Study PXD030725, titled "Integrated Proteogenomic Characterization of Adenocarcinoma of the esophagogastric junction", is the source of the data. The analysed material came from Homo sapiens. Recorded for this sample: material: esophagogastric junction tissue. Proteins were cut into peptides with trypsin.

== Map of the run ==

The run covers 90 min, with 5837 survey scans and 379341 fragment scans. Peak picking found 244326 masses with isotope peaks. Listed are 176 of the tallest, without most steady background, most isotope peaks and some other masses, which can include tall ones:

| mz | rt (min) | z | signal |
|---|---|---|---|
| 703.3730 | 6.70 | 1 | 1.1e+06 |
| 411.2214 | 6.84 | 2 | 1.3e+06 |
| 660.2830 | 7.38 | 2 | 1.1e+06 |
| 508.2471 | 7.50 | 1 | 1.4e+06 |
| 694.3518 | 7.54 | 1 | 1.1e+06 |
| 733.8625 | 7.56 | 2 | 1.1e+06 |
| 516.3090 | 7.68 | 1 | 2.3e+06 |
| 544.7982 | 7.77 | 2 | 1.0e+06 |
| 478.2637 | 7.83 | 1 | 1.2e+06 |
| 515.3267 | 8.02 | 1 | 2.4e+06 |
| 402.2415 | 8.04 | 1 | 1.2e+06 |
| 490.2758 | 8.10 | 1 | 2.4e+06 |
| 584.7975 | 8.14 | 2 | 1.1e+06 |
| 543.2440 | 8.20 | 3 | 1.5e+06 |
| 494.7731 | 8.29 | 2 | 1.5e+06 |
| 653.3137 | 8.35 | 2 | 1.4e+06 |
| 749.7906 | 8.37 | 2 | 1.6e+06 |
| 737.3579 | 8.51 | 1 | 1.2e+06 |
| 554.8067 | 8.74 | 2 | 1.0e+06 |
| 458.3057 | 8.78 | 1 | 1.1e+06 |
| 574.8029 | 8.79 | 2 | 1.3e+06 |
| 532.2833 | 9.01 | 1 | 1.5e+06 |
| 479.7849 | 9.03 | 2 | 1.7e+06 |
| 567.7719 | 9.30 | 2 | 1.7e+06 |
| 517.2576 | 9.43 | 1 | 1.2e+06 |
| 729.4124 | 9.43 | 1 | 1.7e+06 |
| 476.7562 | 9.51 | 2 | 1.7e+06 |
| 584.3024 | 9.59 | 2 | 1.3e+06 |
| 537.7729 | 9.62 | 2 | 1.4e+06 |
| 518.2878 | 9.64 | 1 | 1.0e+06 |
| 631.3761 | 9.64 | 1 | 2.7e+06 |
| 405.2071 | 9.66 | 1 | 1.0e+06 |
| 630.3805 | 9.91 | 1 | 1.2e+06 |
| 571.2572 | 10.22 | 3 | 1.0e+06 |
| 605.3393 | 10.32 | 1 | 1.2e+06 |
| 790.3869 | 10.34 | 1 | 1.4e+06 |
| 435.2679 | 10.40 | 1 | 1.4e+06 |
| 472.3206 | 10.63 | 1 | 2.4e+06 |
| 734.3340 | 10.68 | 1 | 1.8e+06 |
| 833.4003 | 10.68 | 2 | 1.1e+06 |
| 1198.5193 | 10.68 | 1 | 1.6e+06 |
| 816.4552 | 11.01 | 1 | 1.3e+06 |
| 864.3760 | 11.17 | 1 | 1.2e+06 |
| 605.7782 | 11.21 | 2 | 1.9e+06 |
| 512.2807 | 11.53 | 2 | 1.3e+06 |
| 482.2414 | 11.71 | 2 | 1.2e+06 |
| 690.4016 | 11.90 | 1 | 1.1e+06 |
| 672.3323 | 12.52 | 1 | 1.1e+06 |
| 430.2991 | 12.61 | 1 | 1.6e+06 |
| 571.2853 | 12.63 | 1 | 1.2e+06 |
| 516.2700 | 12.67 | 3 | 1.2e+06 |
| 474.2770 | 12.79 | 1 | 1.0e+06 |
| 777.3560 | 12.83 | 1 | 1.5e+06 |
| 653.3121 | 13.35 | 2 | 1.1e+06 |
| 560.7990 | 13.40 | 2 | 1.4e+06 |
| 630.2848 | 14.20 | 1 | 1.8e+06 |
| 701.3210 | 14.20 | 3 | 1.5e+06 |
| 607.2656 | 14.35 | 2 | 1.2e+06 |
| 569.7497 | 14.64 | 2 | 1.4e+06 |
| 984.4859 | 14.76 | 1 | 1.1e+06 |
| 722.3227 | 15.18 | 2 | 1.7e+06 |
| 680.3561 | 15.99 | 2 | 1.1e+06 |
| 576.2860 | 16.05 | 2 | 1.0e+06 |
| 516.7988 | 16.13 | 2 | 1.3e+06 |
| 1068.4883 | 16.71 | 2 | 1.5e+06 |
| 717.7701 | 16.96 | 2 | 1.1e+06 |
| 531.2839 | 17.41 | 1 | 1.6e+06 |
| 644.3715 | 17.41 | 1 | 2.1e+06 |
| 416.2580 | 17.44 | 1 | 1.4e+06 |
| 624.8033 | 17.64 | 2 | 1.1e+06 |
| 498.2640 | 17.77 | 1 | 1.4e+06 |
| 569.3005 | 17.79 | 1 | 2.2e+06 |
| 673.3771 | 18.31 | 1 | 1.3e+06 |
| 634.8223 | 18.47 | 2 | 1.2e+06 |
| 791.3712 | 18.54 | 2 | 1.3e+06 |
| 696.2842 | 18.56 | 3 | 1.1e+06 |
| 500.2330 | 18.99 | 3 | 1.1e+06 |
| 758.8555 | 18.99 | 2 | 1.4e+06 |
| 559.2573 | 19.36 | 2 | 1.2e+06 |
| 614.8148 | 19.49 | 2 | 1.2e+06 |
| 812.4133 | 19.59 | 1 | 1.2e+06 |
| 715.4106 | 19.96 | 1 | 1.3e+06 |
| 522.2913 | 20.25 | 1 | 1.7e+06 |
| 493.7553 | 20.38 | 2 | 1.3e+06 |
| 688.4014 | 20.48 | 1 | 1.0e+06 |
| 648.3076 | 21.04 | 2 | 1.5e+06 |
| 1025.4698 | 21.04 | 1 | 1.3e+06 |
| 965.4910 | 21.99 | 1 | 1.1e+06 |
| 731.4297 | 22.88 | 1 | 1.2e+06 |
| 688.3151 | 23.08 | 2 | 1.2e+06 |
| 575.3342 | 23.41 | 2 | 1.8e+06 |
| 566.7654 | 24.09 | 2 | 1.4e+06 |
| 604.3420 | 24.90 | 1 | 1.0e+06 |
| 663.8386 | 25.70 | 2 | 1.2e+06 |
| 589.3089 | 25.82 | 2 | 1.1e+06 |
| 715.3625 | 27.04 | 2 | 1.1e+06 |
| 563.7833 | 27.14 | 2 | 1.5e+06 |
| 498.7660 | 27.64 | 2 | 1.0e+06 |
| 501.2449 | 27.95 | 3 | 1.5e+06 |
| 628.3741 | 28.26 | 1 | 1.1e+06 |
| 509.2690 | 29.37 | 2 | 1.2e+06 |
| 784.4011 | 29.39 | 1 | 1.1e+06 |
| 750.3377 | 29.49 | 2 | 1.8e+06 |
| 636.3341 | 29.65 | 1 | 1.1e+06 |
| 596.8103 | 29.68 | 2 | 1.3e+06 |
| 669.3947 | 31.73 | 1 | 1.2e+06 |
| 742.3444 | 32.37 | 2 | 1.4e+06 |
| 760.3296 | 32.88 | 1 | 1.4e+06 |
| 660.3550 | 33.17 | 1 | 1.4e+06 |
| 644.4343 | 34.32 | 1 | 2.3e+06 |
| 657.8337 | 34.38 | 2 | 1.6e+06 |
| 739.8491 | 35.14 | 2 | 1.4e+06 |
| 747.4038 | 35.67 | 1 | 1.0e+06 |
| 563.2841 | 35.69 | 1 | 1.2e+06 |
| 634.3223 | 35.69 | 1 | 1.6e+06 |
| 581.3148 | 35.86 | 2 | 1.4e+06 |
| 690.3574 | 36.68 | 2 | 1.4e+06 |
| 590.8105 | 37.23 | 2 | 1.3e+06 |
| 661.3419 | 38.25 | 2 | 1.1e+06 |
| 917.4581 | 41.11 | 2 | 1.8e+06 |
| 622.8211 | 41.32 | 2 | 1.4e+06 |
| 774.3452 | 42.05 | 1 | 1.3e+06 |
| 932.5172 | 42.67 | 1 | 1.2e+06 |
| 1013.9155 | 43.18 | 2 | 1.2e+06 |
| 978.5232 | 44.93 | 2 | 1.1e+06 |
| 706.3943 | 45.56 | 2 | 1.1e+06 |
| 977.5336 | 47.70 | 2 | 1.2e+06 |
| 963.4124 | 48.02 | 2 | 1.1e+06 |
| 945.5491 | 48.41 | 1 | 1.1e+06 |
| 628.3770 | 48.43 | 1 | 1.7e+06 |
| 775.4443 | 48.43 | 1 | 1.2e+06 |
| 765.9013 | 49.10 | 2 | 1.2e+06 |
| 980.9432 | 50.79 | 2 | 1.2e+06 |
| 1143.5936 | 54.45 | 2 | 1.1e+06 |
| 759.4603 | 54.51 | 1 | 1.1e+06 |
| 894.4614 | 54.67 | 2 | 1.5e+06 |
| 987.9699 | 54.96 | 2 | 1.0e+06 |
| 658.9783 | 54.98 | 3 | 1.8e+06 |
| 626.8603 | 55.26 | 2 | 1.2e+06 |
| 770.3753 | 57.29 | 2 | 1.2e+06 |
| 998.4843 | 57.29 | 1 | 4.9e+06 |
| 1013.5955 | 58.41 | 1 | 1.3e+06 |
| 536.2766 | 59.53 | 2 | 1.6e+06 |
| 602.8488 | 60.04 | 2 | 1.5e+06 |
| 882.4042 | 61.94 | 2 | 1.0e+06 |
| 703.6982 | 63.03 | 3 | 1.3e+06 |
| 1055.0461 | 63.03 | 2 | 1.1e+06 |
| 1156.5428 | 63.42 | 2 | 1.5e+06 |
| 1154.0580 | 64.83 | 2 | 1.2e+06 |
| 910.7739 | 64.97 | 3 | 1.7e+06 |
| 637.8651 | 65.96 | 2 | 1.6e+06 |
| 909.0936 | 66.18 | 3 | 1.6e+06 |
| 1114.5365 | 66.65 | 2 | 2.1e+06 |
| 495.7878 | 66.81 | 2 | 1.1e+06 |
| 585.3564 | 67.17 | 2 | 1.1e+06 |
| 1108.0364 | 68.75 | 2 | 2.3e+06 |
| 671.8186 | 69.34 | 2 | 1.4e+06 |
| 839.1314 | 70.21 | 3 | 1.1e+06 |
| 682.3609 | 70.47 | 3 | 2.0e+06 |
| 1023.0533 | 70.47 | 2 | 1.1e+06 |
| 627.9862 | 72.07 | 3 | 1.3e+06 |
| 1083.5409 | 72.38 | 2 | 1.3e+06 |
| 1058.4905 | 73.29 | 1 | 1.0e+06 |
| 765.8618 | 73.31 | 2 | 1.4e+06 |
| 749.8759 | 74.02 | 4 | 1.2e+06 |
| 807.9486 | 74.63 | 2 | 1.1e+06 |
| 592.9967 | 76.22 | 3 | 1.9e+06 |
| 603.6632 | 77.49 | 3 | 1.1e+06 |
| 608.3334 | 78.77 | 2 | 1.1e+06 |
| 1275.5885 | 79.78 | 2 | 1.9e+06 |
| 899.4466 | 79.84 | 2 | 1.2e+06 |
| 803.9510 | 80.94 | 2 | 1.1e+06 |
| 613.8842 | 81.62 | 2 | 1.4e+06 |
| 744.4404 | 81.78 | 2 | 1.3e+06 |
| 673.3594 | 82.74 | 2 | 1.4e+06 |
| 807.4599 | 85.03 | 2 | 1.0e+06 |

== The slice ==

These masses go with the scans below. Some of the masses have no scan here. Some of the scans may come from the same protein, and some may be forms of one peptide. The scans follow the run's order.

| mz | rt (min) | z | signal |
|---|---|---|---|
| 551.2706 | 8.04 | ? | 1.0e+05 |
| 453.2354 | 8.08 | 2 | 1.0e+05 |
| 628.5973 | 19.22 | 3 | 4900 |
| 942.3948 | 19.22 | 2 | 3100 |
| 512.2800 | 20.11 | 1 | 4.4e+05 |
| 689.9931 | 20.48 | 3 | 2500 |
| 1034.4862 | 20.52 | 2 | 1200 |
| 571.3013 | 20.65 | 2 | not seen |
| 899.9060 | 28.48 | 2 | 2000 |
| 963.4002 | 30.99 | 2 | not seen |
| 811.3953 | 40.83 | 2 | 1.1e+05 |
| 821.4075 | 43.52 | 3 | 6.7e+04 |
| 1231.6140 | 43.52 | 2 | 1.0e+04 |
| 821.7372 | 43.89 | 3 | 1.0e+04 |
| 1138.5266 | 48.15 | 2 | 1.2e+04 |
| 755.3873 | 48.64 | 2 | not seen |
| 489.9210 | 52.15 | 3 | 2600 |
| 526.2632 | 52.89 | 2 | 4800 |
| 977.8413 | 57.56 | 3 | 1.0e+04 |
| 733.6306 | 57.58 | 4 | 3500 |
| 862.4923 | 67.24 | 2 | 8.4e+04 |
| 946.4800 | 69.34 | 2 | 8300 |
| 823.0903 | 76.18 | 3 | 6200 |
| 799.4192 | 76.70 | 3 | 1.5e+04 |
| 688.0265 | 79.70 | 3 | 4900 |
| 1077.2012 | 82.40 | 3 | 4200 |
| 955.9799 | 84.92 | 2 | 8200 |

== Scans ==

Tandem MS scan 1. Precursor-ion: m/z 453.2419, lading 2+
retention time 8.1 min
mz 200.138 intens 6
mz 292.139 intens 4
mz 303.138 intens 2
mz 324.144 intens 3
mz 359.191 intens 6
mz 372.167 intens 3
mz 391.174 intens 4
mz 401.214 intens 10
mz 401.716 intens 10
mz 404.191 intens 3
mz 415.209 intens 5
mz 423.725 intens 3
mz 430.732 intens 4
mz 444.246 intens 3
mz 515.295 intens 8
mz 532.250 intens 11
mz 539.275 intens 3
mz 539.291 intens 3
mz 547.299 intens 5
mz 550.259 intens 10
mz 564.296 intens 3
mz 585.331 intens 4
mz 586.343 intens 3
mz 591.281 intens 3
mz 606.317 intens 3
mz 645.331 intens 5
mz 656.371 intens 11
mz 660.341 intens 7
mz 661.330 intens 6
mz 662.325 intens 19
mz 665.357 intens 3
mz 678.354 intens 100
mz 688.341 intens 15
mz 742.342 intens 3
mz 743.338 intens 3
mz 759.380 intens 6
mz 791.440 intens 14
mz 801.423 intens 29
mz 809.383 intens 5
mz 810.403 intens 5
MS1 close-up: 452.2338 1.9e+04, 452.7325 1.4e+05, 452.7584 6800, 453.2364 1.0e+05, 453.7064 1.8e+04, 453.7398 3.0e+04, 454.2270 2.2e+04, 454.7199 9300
Annotated peaks:
y(3) +PDK 359.191
y(4) +R 515.295
y(5) +Y 678.354
y(6) +I 791.440
b(4) 547.299
b(6) +PD 759.380
y(5)-H2O 660.341
y(5)-NH3 661.330
b(6)-NH3 742.342
a(2) 200.138
precursor-H2O^2 444.246
int YRPD 532.250
Proposed peptide: NIYRPDK
Confidence in the match: secure
Not ruled out: none found
Source protein: ADP-ribosyl cyclase/cyclic ADP-ribose hydrolase 1 (CD38, P28907)

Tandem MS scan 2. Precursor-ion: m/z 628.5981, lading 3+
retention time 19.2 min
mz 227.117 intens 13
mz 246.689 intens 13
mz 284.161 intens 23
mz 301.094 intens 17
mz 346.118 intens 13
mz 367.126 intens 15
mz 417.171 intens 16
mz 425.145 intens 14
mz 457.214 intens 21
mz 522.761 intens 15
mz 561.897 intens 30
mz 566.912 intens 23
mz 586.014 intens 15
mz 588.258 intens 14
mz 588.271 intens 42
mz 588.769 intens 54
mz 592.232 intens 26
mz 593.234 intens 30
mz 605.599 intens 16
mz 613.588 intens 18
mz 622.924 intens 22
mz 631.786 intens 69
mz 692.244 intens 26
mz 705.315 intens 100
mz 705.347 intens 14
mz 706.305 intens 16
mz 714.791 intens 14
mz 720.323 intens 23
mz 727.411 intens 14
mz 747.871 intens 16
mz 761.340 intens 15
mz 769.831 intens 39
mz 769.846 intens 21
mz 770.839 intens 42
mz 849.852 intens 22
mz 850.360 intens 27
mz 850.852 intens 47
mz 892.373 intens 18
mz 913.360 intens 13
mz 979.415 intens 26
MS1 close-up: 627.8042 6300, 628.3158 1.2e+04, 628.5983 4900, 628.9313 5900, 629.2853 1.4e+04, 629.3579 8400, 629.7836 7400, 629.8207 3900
Annotated peaks:
y(4) 592.232
y(5) +K 720.323
y(7) +GD 892.373
y(8) +S 979.415
y(10)^2 +PV 588.271
y(11)^2 +S 631.786
y(12)^2 +F 705.315
y(13)^2 +E 769.846
y(14)^2 +C(cam) 849.852
b(3) +ANC(cam) 346.118
y(13)-NH3^2 761.340
b(6)-NH3 692.244
precursor-NH3^3 622.924
int SPV 284.161
y(10)^2 13C 588.769
y(14)^2 13C 850.360
Proposed peptide: ANC(cam)EFSPVSGDKPC(cam)C(cam)R
Confidence in the match: secure
Not ruled out: none found
Source protein: ADP-ribosyl cyclase/cyclic ADP-ribose hydrolase 1 (CD38, P28907)

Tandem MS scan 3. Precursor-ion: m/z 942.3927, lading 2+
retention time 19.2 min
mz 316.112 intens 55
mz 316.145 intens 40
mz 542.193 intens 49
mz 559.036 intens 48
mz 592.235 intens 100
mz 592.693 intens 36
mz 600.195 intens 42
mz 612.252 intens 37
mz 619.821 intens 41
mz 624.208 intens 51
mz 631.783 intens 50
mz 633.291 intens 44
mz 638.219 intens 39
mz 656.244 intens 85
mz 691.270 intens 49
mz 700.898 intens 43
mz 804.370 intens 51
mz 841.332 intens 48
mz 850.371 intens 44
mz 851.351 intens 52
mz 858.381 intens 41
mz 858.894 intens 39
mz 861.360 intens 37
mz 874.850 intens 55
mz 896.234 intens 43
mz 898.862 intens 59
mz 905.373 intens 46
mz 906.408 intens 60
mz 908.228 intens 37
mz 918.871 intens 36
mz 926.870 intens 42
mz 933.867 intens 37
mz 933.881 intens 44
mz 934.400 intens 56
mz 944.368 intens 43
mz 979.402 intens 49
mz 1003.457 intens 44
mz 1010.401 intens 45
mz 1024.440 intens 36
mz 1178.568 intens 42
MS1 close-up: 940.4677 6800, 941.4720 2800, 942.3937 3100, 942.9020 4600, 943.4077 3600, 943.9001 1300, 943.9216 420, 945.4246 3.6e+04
The same neutral mass as scan 2, at another charge and at about the same time. Recurring here: that scan's y(4), y(8) and y(11)^2.
Annotated peaks:
y(4) 592.235
y(8) 979.402
y(11)^2 +SPV 631.783
b(8) 905.373
y(14)-NH3^2 841.332
precursor-NH3^2 933.881
Proposed peptide: ANC(cam)EFSPVSGDKPC(cam)C(cam)R
Confidence in the match: uncertain
Not ruled out: none found
Source protein: ADP-ribosyl cyclase/cyclic ADP-ribose hydrolase 1 (CD38, P28907), if the peptide is right

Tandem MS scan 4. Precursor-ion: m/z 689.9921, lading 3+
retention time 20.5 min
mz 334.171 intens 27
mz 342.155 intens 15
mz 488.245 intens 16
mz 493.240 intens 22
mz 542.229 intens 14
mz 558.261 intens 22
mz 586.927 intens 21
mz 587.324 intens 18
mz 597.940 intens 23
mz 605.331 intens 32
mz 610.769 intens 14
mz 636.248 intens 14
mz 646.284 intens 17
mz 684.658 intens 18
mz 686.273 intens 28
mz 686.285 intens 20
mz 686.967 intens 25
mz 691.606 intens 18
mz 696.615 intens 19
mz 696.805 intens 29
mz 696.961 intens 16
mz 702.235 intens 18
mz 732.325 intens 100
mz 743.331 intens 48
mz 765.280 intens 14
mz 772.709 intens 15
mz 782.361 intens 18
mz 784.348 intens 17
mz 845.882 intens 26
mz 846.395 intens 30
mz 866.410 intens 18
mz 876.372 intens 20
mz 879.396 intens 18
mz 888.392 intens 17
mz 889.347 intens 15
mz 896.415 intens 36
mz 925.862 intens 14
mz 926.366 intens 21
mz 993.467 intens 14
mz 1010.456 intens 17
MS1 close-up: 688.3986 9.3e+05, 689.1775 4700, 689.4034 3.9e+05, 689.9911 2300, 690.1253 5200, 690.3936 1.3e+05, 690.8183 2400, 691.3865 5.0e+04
Annotated peaks:
y(7) 743.331
y(12)^2 646.284
y(13)^2 +T 696.805
y(14)^2 +A 732.325
y(16)^2 +QV 845.882
y(17)^2 +T 896.415
y(17)^3 597.940
b(5) 605.331
b(4)-H2O 488.245
b(5)-H2O 587.324
Proposed peptide: YLTQVATGQPHEGSSYSSR
Confidence in the match: probable
Not ruled out: none found
Source protein: Mediator of RNA polymerase II transcription subunit 11 (MED11, Q9P086)

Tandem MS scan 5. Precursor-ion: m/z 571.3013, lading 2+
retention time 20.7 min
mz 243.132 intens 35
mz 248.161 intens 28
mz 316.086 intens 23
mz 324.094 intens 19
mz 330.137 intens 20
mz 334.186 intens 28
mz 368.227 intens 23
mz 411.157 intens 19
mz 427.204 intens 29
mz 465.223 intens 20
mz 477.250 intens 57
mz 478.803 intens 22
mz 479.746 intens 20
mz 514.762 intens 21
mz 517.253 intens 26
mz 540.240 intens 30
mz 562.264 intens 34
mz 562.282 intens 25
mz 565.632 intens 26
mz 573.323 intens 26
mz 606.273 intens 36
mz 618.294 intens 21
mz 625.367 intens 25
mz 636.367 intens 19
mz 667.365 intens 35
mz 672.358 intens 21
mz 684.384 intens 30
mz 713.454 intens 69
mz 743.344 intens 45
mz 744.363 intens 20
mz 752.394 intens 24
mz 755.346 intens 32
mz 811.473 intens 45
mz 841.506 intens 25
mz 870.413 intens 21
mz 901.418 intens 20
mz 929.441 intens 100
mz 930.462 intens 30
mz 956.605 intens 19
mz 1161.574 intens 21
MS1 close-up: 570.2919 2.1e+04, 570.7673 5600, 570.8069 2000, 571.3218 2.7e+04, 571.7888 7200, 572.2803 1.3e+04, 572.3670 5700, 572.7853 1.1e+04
Annotated peaks:
y(4) 477.250
y(6) +HE 743.344
y(8) +SV 929.441
y(8)^2 465.223
y(9)^2 +V 514.762
b(7) 752.394
Proposed peptide: LVSVHESGWK
Confidence in the match: secure
Not ruled out: none found
Source protein: Left-right determination factor 1 (LEFTY1, O75610) (or a close relative)

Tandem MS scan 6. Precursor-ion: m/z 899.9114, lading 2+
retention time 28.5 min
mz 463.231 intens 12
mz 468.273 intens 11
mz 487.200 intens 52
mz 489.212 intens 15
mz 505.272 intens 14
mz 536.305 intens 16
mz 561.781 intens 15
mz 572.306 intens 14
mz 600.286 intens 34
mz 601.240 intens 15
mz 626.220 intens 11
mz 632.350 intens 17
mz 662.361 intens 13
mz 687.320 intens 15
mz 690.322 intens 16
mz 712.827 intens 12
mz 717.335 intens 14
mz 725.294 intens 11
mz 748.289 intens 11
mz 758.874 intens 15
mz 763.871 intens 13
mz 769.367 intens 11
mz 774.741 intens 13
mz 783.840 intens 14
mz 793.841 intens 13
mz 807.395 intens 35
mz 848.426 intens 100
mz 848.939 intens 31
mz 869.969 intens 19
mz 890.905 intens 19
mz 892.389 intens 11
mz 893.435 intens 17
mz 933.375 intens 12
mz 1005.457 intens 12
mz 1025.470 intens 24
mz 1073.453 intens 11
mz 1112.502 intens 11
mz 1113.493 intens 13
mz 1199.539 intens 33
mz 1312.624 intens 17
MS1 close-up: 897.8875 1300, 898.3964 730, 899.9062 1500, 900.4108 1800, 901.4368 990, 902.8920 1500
Annotated peaks:
y(5) 505.272
y(8) +TNS 807.395
y(10) +SM 1025.470
y(11) +S 1112.502
y(12) +S 1199.539
y(13) +I 1312.624
b(4) 487.200
b(5) +I 600.286
b(6) +S 687.320
precursor-H2O^2 890.905
Proposed peptide: LEEDISSSMTNSTAASR
Confidence in the match: probable
Not ruled out: none found
Source protein: Poly(rC)-binding protein 2 (PCBP2, Q15366)

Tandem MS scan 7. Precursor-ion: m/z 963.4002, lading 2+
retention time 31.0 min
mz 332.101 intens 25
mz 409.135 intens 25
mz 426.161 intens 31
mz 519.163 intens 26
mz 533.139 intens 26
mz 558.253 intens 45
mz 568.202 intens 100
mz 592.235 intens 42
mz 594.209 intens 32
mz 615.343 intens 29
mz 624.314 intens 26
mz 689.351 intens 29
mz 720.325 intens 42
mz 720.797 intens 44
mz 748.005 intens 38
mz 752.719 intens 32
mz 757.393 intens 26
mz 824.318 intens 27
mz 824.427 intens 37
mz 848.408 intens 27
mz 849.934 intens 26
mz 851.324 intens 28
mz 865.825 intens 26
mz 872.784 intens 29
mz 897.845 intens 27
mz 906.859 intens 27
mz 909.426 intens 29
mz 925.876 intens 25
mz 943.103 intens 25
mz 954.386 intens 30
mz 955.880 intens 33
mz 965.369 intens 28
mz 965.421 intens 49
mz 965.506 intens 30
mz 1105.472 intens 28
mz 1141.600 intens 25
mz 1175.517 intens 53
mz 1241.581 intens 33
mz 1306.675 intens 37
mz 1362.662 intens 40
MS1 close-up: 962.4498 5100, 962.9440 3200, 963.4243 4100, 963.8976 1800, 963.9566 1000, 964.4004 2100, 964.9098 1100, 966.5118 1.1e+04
Annotated peaks:
y(4) 592.235
y(5) +K 720.325
y(10) 1175.517
y(15)^2 906.859
precursor-H2O^2 954.386
Proposed peptide: (ac)-ANC(cam)EFSPVSGDKPC(cam)C(cam)R
Confidence in the match: probable
Not ruled out: none found
Source protein: ADP-ribosyl cyclase/cyclic ADP-ribose hydrolase 1 (CD38, P28907)

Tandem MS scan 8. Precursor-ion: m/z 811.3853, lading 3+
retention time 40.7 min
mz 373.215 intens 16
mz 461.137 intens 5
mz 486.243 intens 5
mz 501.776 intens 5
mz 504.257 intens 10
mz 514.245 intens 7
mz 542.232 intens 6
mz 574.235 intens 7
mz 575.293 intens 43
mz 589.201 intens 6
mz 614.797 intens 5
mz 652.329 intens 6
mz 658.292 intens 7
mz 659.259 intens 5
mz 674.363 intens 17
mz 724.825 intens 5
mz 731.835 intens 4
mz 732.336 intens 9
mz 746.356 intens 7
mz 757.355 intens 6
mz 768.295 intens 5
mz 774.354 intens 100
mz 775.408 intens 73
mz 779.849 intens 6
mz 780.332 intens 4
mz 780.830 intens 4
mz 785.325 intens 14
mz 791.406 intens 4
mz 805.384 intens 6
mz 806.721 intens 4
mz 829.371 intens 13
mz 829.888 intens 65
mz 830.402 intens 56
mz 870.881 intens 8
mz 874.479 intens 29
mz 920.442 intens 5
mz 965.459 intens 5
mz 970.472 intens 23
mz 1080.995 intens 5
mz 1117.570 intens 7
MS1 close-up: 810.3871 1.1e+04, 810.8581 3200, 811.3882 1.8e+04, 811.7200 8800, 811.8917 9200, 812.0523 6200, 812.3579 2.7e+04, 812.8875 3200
Annotated peaks:
y(3) +TPR 373.215
y(4) +M 504.257
y(5) +A 575.293
y(6) +V 674.363
y(7) +T 775.408
y(8) +V 874.479
y(9)^2 +Q 501.776
y(10) +D 1117.570
y(13)^2 +C(cam)GQ 731.835
y(15)^2 +PV 829.888
b(4) 574.235
b(6) +SI 774.354
b(8) +PV 970.472
b(11)^2 +C(cam)GQ 658.292
b(13)^2 +DQ 779.849
b(14)^2 +V 829.371
b(19)^2 1080.995
y(4)-H2O 486.243
y(11)-NH3^2 614.797
b(15)-H2O^2 870.881
a(6) 746.356
precursor-H2O^3 805.384
Proposed peptide: RQEC(cam)SIPVC(cam)GQDQVTVAMTPR
Confidence in the match: secure
Not ruled out: none found
Source protein: Prothrombin (F2, P00734)

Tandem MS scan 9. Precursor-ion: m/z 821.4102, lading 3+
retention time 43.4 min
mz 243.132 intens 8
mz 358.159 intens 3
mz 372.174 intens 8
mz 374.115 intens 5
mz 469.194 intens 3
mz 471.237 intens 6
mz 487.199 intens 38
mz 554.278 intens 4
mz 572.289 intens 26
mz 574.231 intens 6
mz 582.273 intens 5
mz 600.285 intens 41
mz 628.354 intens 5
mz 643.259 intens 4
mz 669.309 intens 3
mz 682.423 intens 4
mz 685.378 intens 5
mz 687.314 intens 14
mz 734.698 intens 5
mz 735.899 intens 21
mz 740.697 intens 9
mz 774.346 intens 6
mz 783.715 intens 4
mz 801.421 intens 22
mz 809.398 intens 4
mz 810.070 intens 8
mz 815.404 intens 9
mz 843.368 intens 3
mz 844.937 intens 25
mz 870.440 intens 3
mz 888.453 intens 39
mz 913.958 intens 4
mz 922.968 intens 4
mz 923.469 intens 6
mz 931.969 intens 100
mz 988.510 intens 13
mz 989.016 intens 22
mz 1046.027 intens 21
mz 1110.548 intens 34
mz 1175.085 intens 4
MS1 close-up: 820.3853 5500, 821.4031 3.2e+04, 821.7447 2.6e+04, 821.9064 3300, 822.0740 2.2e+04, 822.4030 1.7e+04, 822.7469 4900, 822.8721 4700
Compared with scan 6, this peptide measures about 663.40 Da heavier. Shared peaks include scan 6's b(4), b(5) and b(6).
Annotated peaks:
y(6) 682.423
y(12)^2 628.354
y(13)^2 +N 685.378
y(14)^2 +T 735.899
y(15)^2 +M 801.421
y(16)^2 +S 844.937
y(17)^2 +S 888.453
y(18)^2 +S 931.969
y(19)^2 +I 988.510
y(20)^2 +D 1046.027
y(21)^2 +E 1110.548
y(21)^3 740.697
y(22)^2 +E 1175.085
y(22)^3 783.715
b(2) +LE 243.132
b(3) +E 372.174
b(4) +D 487.199
b(5) +I 600.285
b(6) +S 687.314
b(7) +S 774.346
y(18)-H2O^2 922.968
y(18)-NH3^2 923.469
b(4)-H2O 469.194
b(5)-H2O 582.273
b(6)-H2O 669.309
b(8)-H2O 843.368
a(5) 572.289
precursor-H2O^3 815.404
int EDI 358.159
int EED 374.115
y(19)^2 13C 989.016
Proposed peptide: LEEDISSSMTNSTAASRPPVTLR
Confidence in the match: secure
Not ruled out: none found
Source protein: Poly(rC)-binding protein 2 (PCBP2, Q15366)

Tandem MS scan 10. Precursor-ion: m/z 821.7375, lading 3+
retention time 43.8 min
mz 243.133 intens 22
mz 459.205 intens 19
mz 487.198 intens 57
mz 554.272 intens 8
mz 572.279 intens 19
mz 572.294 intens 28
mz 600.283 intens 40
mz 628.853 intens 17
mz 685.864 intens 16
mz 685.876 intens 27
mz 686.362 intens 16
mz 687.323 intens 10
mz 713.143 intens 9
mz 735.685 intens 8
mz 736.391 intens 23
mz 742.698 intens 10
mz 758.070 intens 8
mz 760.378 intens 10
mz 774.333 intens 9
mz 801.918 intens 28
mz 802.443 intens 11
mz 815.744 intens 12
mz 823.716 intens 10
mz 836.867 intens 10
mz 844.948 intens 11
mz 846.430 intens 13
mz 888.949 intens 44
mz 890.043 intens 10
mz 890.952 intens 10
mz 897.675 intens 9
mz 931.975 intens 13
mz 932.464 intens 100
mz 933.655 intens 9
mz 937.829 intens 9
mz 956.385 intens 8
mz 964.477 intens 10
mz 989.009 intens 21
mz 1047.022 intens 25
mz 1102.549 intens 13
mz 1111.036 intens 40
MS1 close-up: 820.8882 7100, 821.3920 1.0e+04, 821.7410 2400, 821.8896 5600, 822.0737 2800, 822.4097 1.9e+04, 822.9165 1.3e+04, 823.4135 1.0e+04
Annotated peaks:
y(13)^2 685.876
y(14)^2 +T 736.391
y(15)^2 +M 801.918
y(17)^2 +SS 888.949
y(18)^2 +S 932.464
y(19)^2 +I 989.009
y(21)^2 +ED 1111.036
b(2) +LE 243.133
b(4) +ED 487.198
b(5) +I 600.283
b(6) +S 687.323
y(21)-NH3^2 1102.549
a(4) 459.205
a(5) 572.294
precursor-H2O^3 815.744
Proposed peptide: LEEDISSSMTN(deam)STAASRPPVTLR
Confidence in the match: outside chance
Not ruled out: none found
Source protein: Poly(rC)-binding protein 2 (PCBP2, Q15366), if the peptide is right

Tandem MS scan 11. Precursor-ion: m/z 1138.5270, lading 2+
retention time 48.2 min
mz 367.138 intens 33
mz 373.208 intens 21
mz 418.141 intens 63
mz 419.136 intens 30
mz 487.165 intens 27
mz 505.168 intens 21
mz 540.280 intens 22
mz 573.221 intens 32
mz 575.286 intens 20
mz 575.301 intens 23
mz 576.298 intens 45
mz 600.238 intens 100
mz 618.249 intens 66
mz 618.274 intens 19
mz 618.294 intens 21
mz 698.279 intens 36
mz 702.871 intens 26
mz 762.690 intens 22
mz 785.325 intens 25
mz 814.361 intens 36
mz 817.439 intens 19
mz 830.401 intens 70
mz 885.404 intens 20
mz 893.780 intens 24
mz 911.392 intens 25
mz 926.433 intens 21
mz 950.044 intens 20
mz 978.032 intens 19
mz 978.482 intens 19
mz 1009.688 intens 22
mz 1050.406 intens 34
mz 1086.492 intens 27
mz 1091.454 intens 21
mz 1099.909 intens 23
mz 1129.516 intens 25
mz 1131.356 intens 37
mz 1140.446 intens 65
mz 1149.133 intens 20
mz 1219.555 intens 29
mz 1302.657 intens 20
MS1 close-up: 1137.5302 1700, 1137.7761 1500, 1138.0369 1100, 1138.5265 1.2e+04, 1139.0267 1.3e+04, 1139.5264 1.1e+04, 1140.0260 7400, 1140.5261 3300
Relative to scan 8, this peptide measures about 156.09 Da lighter. The peaks in common include scan 8's y(5). Moved by the same mass: scan 8's b(4) to 418.141 (b(3) here), b(6) to 618.249 (b(5) here), b(8) to 814.361 (b(7) here).
Annotated peaks:
y(5) 575.301
y(12) 1302.657
b(3) +QEC(cam) 418.141
b(4) +S 505.168
b(5) +I 618.249
b(7) +PV 814.361
b(4)-H2O 487.165
b(5)-H2O 600.238
b(6)-NH3 698.279
precursor-H2O^2 1129.516
Proposed peptide: QEC(cam)SIPVC(cam)GQDQVTVAMTPR
Confidence in the match: probable
Not ruled out: none found
Source protein: Prothrombin (F2, P00734)

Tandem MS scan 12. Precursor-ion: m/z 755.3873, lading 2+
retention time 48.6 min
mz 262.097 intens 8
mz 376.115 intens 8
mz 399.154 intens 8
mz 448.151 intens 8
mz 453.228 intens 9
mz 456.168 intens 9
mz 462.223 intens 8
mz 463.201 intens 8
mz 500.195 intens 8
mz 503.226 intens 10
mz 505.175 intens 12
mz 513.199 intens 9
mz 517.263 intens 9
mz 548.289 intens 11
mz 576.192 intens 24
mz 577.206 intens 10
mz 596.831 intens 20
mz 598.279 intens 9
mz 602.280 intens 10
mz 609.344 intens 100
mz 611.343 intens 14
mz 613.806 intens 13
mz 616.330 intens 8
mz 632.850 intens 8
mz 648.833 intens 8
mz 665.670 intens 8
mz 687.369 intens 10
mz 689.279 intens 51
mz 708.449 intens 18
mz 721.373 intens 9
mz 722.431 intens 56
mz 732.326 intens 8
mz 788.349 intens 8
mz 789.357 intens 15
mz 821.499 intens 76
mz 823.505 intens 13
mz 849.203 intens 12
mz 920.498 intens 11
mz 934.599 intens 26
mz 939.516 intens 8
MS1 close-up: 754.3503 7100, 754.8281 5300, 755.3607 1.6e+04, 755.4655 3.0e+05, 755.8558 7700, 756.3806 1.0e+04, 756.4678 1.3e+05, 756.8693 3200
Annotated peaks:
y(5) 609.344
y(6) +I 722.431
y(7) +V 821.499
y(10)^2 +EEL 596.831
b(5) 576.192
b(6) +L 689.279
b(7) +V 788.349
int DME 376.115
Proposed peptide: ADMEELVIPTHVR
Confidence in the match: probable
Not ruled out: none found
Source protein: Left-right determination factor 1 (LEFTY1, O75610)

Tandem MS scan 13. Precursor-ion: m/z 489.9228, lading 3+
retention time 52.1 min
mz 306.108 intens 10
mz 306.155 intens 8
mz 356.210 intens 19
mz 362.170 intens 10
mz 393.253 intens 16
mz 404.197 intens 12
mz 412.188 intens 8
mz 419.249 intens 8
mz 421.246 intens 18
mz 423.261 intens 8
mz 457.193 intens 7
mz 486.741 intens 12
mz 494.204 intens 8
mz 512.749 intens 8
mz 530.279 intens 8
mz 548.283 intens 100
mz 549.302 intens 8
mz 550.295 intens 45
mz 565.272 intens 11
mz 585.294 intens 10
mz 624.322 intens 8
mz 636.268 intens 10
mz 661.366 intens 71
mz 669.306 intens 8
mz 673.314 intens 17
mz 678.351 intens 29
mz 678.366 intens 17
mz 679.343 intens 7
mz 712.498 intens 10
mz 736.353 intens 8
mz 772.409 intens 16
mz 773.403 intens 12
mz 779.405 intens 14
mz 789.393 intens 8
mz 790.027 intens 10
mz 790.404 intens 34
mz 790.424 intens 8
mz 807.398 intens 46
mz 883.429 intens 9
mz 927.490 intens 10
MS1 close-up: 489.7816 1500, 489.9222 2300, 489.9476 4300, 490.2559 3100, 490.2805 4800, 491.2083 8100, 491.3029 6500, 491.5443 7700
Annotated peaks:
y(2) +MR 306.155
y(3) +L 419.249
y(4) +E 548.283
y(5) +L 661.366
y(6) +E 790.404
b(4) 421.246
b(5) +E 550.295
b(6) +Q 678.351
b(7) +E 807.398
b(7)^2 404.197
y(4)-H2O 530.279
y(6)-H2O 772.409
b(7)-H2O 789.393
Proposed peptide: IHGLEQELELMR
Confidence in the match: secure
Not ruled out: none found
Source protein: 5-azacytidine-induced protein 2 (AZI2, Q9H6S1)

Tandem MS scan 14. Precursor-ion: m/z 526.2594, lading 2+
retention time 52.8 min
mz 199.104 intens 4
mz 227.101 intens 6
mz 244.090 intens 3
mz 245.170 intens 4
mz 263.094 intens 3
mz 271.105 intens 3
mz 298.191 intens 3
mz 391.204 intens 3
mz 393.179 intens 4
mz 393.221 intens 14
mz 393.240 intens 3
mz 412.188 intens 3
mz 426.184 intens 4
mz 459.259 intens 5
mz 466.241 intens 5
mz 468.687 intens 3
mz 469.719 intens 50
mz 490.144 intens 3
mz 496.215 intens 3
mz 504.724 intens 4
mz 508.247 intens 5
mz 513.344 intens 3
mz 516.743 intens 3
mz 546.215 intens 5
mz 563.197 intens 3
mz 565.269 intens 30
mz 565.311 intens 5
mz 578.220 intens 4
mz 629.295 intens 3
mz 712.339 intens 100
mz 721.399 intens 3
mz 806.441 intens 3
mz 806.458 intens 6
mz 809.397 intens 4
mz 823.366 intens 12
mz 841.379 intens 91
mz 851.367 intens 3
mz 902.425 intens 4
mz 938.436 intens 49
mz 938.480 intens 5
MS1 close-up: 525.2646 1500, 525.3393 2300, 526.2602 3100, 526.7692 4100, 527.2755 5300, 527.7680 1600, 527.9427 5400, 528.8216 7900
Annotated peaks:
y(3) +FAR 393.221
y(4) +D 508.247
y(5) +G 565.269
y(6) +F 712.339
y(7) +E 841.379
y(8) +P 938.436
y(8)^2 469.719
y(7)-H2O 823.366
y(7)-H2O^2 412.188
int PE 227.101
int PEFGD 546.215
Proposed peptide: LPEFGDFAR
Confidence in the match: secure
Not ruled out: none found
Source protein: HLA class II histocompatibility antigen, DO alpha chain (HLA-DOA, P06340)

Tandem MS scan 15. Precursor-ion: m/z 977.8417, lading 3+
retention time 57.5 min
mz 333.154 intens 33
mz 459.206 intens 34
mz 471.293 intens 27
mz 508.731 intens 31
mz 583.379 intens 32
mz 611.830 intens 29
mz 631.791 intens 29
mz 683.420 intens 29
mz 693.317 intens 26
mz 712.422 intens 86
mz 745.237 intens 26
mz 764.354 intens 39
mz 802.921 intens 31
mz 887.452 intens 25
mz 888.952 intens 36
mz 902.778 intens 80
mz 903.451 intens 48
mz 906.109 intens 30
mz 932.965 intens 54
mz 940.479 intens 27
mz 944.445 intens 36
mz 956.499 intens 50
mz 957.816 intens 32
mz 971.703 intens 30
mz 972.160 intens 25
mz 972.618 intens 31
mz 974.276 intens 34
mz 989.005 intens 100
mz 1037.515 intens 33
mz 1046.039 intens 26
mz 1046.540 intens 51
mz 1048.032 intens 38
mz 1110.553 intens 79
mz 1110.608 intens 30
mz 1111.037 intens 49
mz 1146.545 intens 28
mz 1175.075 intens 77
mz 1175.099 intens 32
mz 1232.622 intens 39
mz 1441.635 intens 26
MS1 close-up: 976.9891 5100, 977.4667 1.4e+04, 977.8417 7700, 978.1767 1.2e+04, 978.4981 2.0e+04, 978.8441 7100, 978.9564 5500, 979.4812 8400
Against scan 9, this peptide measures about 469.29 Da heavier. The peaks in common include scan 9's y(20)^2, y(21)^2 and y(22)^2. Shifted by that mass: scan 9's b(2) to 712.422 (b(6) here), b(4) to 956.499 (b(8) here).
Annotated peaks:
y(20)^2 1046.039
y(21)^2 +E 1110.553
y(22)^2 +E 1175.075
b(5) 583.379
b(6) +E 712.422
b(8) +ED 956.499
y(4)-NH3 471.293
y(20)-NH3^2 1037.515
precursor-NH3^3 972.160
y(20)^2 13C 1046.540
Proposed peptide: IIDKLEEDISSSMTNSTAASRPPVTLR
Confidence in the match: uncertain
Not ruled out: none found
Source protein: Poly(rC)-binding protein 2 (PCBP2, Q15366), if the peptide is right

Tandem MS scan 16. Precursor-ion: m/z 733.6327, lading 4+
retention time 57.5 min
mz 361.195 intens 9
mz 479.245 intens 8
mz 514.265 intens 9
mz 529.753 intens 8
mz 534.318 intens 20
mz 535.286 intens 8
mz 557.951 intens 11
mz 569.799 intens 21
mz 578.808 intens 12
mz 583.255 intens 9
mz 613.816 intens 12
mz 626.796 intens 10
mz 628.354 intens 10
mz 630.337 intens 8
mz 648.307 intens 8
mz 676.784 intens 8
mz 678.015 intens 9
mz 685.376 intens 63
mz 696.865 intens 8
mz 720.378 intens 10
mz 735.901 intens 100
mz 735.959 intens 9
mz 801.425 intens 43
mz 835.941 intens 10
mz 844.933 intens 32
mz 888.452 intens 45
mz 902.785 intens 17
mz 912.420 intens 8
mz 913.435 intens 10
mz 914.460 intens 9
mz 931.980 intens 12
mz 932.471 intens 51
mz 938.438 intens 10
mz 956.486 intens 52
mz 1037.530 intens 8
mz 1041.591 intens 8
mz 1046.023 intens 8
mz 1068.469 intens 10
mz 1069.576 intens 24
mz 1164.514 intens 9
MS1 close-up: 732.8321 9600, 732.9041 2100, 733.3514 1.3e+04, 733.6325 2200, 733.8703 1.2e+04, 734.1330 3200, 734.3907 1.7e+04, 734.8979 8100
Compared with scan 9, this peptide measures about 469.29 Da heavier. Shared peaks include that scan's y(12)^2, y(13)^2, y(14)^2, y(15)^2, y(16)^2, y(17)^2, y(18)^2 and y(20)^2. Shifted by that mass: that scan's b(4) to 956.486 (b(8) here), b(5) to 1069.576 (b(9) here).
Annotated peaks:
y(10)^2 534.318
y(12)^2 +ST 628.354
y(13)^2 +N 685.376
y(14)^2 +T 735.901
y(15)^2 +M 801.425
y(16)^2 +S 844.933
y(17)^2 +S 888.452
y(18)^2 +S 931.980
y(20)^2 +DI 1046.023
b(8) 956.486
b(9) +I 1069.576
b(9)^2 535.286
b(10)^2 +S 578.808
y(16)-H2O^2 835.941
y(20)-NH3^2 1037.530
b(10)-H2O^2 569.799
b(11)-NH3^2 613.816
Proposed peptide: IIDKLEEDISSSMTNSTAASRPPVTLR
Confidence in the match: probable
Not ruled out: none found
Source protein: Poly(rC)-binding protein 2 (PCBP2, Q15366)

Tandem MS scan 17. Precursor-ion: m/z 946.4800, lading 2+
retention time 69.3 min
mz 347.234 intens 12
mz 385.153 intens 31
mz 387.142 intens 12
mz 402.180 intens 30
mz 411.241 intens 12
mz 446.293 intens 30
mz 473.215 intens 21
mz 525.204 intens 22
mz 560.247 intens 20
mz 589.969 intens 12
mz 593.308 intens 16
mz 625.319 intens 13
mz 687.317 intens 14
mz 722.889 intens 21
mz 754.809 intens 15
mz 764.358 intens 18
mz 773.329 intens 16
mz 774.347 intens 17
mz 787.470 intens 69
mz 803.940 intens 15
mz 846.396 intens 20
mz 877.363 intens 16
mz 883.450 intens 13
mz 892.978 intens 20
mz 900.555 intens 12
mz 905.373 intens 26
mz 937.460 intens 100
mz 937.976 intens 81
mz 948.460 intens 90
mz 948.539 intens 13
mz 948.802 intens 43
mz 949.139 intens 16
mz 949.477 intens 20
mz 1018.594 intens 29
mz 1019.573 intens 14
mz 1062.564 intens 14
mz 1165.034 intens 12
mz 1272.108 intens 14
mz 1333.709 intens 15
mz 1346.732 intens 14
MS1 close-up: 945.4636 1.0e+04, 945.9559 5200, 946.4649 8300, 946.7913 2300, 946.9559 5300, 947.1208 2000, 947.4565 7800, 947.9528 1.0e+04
Annotated peaks:
y(4) 446.293
y(7) +PMI 787.470
y(8) +L 900.555
b(3) +QC(cam)I 402.180
b(4) +A 473.215
b(5) +S 560.247
b(3)-NH3 385.153
precursor-H2O^2 937.460
Proposed peptide: QC(cam)IASETDSLPMIVSIK
Confidence in the match: secure
Not ruled out: none found
Source protein: Left-right determination factor 1 (LEFTY1, O75610)

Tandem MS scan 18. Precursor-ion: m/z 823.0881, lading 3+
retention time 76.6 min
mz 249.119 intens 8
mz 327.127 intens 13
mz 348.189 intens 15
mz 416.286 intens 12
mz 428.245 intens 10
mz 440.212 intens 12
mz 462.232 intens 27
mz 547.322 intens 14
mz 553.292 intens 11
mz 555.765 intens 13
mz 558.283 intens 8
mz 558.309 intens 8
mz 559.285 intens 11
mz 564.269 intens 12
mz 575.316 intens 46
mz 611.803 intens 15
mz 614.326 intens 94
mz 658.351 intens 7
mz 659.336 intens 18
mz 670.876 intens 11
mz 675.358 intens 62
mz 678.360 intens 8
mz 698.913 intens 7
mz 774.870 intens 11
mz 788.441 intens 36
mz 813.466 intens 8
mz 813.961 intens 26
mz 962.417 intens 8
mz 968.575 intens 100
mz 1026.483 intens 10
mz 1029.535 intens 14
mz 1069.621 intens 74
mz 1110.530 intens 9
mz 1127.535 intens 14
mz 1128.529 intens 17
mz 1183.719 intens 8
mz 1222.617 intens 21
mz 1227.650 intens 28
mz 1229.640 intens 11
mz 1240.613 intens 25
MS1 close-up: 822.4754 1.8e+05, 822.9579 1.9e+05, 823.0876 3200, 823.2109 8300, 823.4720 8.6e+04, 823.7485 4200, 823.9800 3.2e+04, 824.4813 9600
Annotated peaks:
y(6) 675.358
y(7) +I 788.441
y(11) 1227.650
y(11)^2 614.326
y(12)^2 +I 670.876
b(10) 1026.483
b(11) +T 1127.535
b(11)^2 564.269
b(12) +I 1240.613
b(12)-H2O 1222.617
b(12)-H2O^2 611.803
b(15)-H2O^2 774.870
int PND 327.127
int IPND 440.212
int PNDLI 553.292
b(11) 13C 1128.529
Proposed peptide: ASAQTTSHELTIPNDLIGC(cam)IIGR
Confidence in the match: uncertain
Not ruled out: none found
Source protein: Poly(rC)-binding protein 2 (PCBP2, Q15366), if the peptide is right

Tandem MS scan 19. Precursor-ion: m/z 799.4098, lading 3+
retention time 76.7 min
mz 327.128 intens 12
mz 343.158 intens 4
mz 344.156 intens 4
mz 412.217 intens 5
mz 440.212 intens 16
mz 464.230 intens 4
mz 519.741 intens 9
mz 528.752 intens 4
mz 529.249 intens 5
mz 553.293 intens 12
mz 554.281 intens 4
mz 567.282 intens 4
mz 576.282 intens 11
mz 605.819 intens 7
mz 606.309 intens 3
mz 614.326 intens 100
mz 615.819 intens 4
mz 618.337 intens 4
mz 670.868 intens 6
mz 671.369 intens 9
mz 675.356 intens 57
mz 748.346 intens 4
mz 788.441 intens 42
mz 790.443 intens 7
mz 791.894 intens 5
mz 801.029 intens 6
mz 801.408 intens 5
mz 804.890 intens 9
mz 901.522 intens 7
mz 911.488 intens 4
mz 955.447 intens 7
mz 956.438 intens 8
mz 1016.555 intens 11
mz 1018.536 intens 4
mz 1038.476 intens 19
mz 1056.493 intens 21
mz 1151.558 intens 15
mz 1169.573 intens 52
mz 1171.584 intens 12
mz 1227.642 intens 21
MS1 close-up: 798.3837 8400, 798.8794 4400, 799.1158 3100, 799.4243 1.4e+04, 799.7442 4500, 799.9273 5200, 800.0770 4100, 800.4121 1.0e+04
Annotated peaks:
y(5) 618.337
y(6) +G 675.356
y(7) +I 788.441
y(8) +L 901.522
y(9) +D 1016.555
y(11) +PN 1227.642
y(11)^2 614.326
y(12)^2 +I 670.868
b(9) 955.447
b(10) +T 1056.493
b(10)^2 528.752
b(11) +I 1169.573
b(14)^2 +PND 748.346
b(15)^2 +L 804.890
y(11)-NH3^2 605.819
b(10)-H2O 1038.476
b(10)-H2O^2 519.741
b(11)-H2O 1151.558
b(11)-H2O^2 576.282
int PND 327.128
int NDL 343.158
int IPND 440.212
int PNDLI 553.293
y(12)^2 13C 671.369
Proposed peptide: SAQTTSHELTIPNDLIGC(cam)IIGR
Confidence in the match: probable
Not ruled out: none found
Source protein: Poly(rC)-binding protein 2 (PCBP2, Q15366)

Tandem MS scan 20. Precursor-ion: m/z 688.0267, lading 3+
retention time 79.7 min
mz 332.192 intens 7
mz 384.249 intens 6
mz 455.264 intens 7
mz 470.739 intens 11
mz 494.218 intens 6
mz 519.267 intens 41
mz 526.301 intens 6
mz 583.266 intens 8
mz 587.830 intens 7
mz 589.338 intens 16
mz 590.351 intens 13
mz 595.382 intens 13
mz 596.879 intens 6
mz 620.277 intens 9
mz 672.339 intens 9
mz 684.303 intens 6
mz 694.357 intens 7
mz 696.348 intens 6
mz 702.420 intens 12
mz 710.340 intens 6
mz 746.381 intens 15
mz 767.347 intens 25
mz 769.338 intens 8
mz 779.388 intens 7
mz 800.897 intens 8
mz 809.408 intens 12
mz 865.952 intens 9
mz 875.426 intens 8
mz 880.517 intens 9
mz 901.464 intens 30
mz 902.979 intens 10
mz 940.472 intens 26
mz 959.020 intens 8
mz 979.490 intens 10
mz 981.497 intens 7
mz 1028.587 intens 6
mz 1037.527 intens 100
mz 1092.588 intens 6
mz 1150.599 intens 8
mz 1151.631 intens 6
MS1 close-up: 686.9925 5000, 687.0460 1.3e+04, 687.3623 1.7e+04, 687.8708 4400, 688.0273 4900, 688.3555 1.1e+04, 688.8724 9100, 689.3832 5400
Annotated peaks:
y(5) 620.277
y(6) +F 767.347
y(8) +LV 979.490
y(9) +L 1092.588
y(14)^2 809.408
y(15)^2 +L 865.952
y(16)^2 +A 901.464
b(3) +FLA 332.192
y(14)-NH3^2 800.897
Proposed peptide: FLALEASTHLLVFGMEQR
Confidence in the match: probable
Not ruled out: none found
Source protein: Left-right determination factor 1 (LEFTY1, O75610)

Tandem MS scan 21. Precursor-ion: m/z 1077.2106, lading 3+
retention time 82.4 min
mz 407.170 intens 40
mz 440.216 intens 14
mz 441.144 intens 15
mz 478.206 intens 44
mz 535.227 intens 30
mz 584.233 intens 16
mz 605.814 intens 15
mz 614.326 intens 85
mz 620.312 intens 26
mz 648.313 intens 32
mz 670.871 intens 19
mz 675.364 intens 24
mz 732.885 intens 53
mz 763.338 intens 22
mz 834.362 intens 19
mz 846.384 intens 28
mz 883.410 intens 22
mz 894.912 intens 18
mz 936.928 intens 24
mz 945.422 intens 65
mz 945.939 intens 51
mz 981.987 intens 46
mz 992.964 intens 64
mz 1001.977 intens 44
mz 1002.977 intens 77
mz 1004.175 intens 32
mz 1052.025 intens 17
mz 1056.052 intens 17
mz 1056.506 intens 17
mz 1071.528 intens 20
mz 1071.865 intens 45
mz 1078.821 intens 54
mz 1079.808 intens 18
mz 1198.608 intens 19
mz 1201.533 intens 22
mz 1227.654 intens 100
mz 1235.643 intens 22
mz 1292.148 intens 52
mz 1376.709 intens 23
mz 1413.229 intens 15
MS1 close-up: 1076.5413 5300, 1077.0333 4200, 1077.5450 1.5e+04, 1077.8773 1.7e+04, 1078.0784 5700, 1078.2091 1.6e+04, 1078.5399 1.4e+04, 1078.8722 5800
Relative to scan 19, this peptide measures about 833.40 Da heavier. Recurring here: that scan's y(6), y(11), y(11)^2 and y(12)^2.
Annotated peaks:
y(6) 675.364
y(11) 1227.654
y(11)^2 614.326
y(12)^2 +I 670.871
y(22)^2 1198.608
y(26)^2 1376.709
b(3) +GYW 407.170
b(4) +A 478.206
b(5) +G 535.227
b(6) +L 648.313
b(7) +D 763.338
b(8) +A 834.362
b(17)^2 894.912
b(18)^2 +T 945.422
b(19)^2 +I 1001.977
y(11)-NH3^2 605.814
b(18)-NH3^2 936.928
b(19)-H2O^2 992.964
a(6) 620.312
precursor-NH3^3 1071.528
precursor-NH3^3 13C 1071.865
Proposed peptide: GYWAGLDASAQTTSHELTIPNDLIGC(cam)IIGR
Confidence in the match: probable
Not ruled out: none found
Source protein: a variant or close relative of Poly(rC)-binding protein 2 (PCBP2, Q15366)

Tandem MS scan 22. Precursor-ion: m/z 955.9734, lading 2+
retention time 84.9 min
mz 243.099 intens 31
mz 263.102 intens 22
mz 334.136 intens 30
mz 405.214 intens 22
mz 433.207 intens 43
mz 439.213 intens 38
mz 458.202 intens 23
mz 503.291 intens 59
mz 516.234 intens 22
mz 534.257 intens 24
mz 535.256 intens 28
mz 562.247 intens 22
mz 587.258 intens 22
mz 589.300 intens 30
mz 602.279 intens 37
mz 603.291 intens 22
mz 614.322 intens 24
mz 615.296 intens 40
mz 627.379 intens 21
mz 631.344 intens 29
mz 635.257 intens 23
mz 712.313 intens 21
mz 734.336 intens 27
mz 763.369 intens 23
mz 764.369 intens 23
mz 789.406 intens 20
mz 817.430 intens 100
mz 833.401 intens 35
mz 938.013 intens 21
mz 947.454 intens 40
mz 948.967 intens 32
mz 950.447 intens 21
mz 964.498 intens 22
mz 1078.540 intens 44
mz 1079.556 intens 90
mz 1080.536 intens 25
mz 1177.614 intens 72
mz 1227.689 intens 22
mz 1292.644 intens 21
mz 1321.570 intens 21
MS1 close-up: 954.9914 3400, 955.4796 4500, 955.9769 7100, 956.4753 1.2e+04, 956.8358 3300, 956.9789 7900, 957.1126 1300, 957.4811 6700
Annotated peaks:
y(4) 503.291
y(5) +Q 631.344
y(6) +W 817.430
y(7) +F 964.498
y(8) +N 1078.540
y(9) +V 1177.614
y(9)^2 589.300
y(13)^2 789.406
b(3) +AFD 334.136
b(4) +V 433.207
b(5) +T 534.257
b(7) +EA 734.336
b(8) +V 833.401
b(9) +N 947.454
y(5)-NH3 614.322
a(4) 405.214
int FD 263.102
Proposed peptide: AFDVTEAVNFWQQLSR
Confidence in the match: secure
Not ruled out: none found
Source protein: Left-right determination factor 1 (LEFTY1, O75610) (or a close relative)

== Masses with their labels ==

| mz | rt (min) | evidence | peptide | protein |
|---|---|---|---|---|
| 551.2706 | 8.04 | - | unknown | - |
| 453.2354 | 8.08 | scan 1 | NIYRPDK | CD38 |
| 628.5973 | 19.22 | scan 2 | ANC(cam)EFSPVSGDKPC(cam)C(cam)R | CD38 |
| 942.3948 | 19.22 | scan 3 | ANC(cam)EFSPVSGDKPC(cam)C(cam)R (uncertain) | CD38, if the peptide is right |
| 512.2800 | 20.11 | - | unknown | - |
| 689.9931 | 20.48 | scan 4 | YLTQVATGQPHEGSSYSSR | MED11 |
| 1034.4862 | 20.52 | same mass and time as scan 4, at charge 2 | YLTQVATGQPHEGSSYSSR | MED11 |
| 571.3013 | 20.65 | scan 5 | LVSVHESGWK | LEFTY1 (or a close relative) |
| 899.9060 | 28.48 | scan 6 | LEEDISSSMTNSTAASR | PCBP2 |
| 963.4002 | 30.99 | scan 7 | (ac)-ANC(cam)EFSPVSGDKPC(cam)C(cam)R | CD38 |
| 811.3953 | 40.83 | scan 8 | RQEC(cam)SIPVC(cam)GQDQVTVAMTPR | F2 |
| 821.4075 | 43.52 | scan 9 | LEEDISSSMTNSTAASRPPVTLR | PCBP2 |
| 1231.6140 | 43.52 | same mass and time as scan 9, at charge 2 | LEEDISSSMTNSTAASRPPVTLR | PCBP2 |
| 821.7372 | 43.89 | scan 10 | LEEDISSSMTN(deam)STAASRPPVTLR (only a guess) | PCBP2, if the peptide is right |
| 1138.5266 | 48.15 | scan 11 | QEC(cam)SIPVC(cam)GQDQVTVAMTPR | F2 |
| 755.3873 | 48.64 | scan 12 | ADMEELVIPTHVR | LEFTY1 |
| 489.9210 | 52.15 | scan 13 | IHGLEQELELMR | AZI2 |
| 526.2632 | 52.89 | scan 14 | LPEFGDFAR | HLA-DOA |
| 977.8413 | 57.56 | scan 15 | IIDKLEEDISSSMTNSTAASRPPVTLR (uncertain) | PCBP2, if the peptide is right |
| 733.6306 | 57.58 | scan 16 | IIDKLEEDISSSMTNSTAASRPPVTLR | PCBP2 |
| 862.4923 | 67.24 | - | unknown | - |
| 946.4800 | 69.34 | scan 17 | QC(cam)IASETDSLPMIVSIK | LEFTY1 |
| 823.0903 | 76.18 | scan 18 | ASAQTTSHELTIPNDLIGC(cam)IIGR (uncertain) | PCBP2, if the peptide is right |
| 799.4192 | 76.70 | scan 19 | SAQTTSHELTIPNDLIGC(cam)IIGR | PCBP2 |
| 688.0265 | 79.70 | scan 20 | FLALEASTHLLVFGMEQR | LEFTY1 |
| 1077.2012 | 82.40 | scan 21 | GYWAGLDASAQTTSHELTIPNDLIGC(cam)IIGR | a variant or close relative of PCBP2 |
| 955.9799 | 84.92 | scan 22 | AFDVTEAVNFWQQLSR | LEFTY1 (or a close relative) |

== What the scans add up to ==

- Scans 1, 2 and 7: 2 peptides of ADP-ribosyl cyclase/cyclic ADP-ribose hydrolase 1 (CD38, P28907). These scans cover residues 2-17 and 277-283 of its 300 residues. Scan 3 may belong here too.
- Scans 5, 12, 17, 20 and 22: 5 peptides of Left-right determination factor 1 (LEFTY1, O75610). These scans cover residues 46-58, 89-106, 167-192 and 315-331 of its 366 residues. 2 of the peptides could also come from a close relative.
- Scans 6, 9, 16, 19 and 21: 5 peptides of Poly(rC)-binding protein 2 (PCBP2, Q15366) or of its close relatives. Scans 10, 15 and 18 may belong here too.
- Scans 8 and 11: 2 peptides of Prothrombin (F2, P00734). These scans cover residues 178-198 of its 622 residues.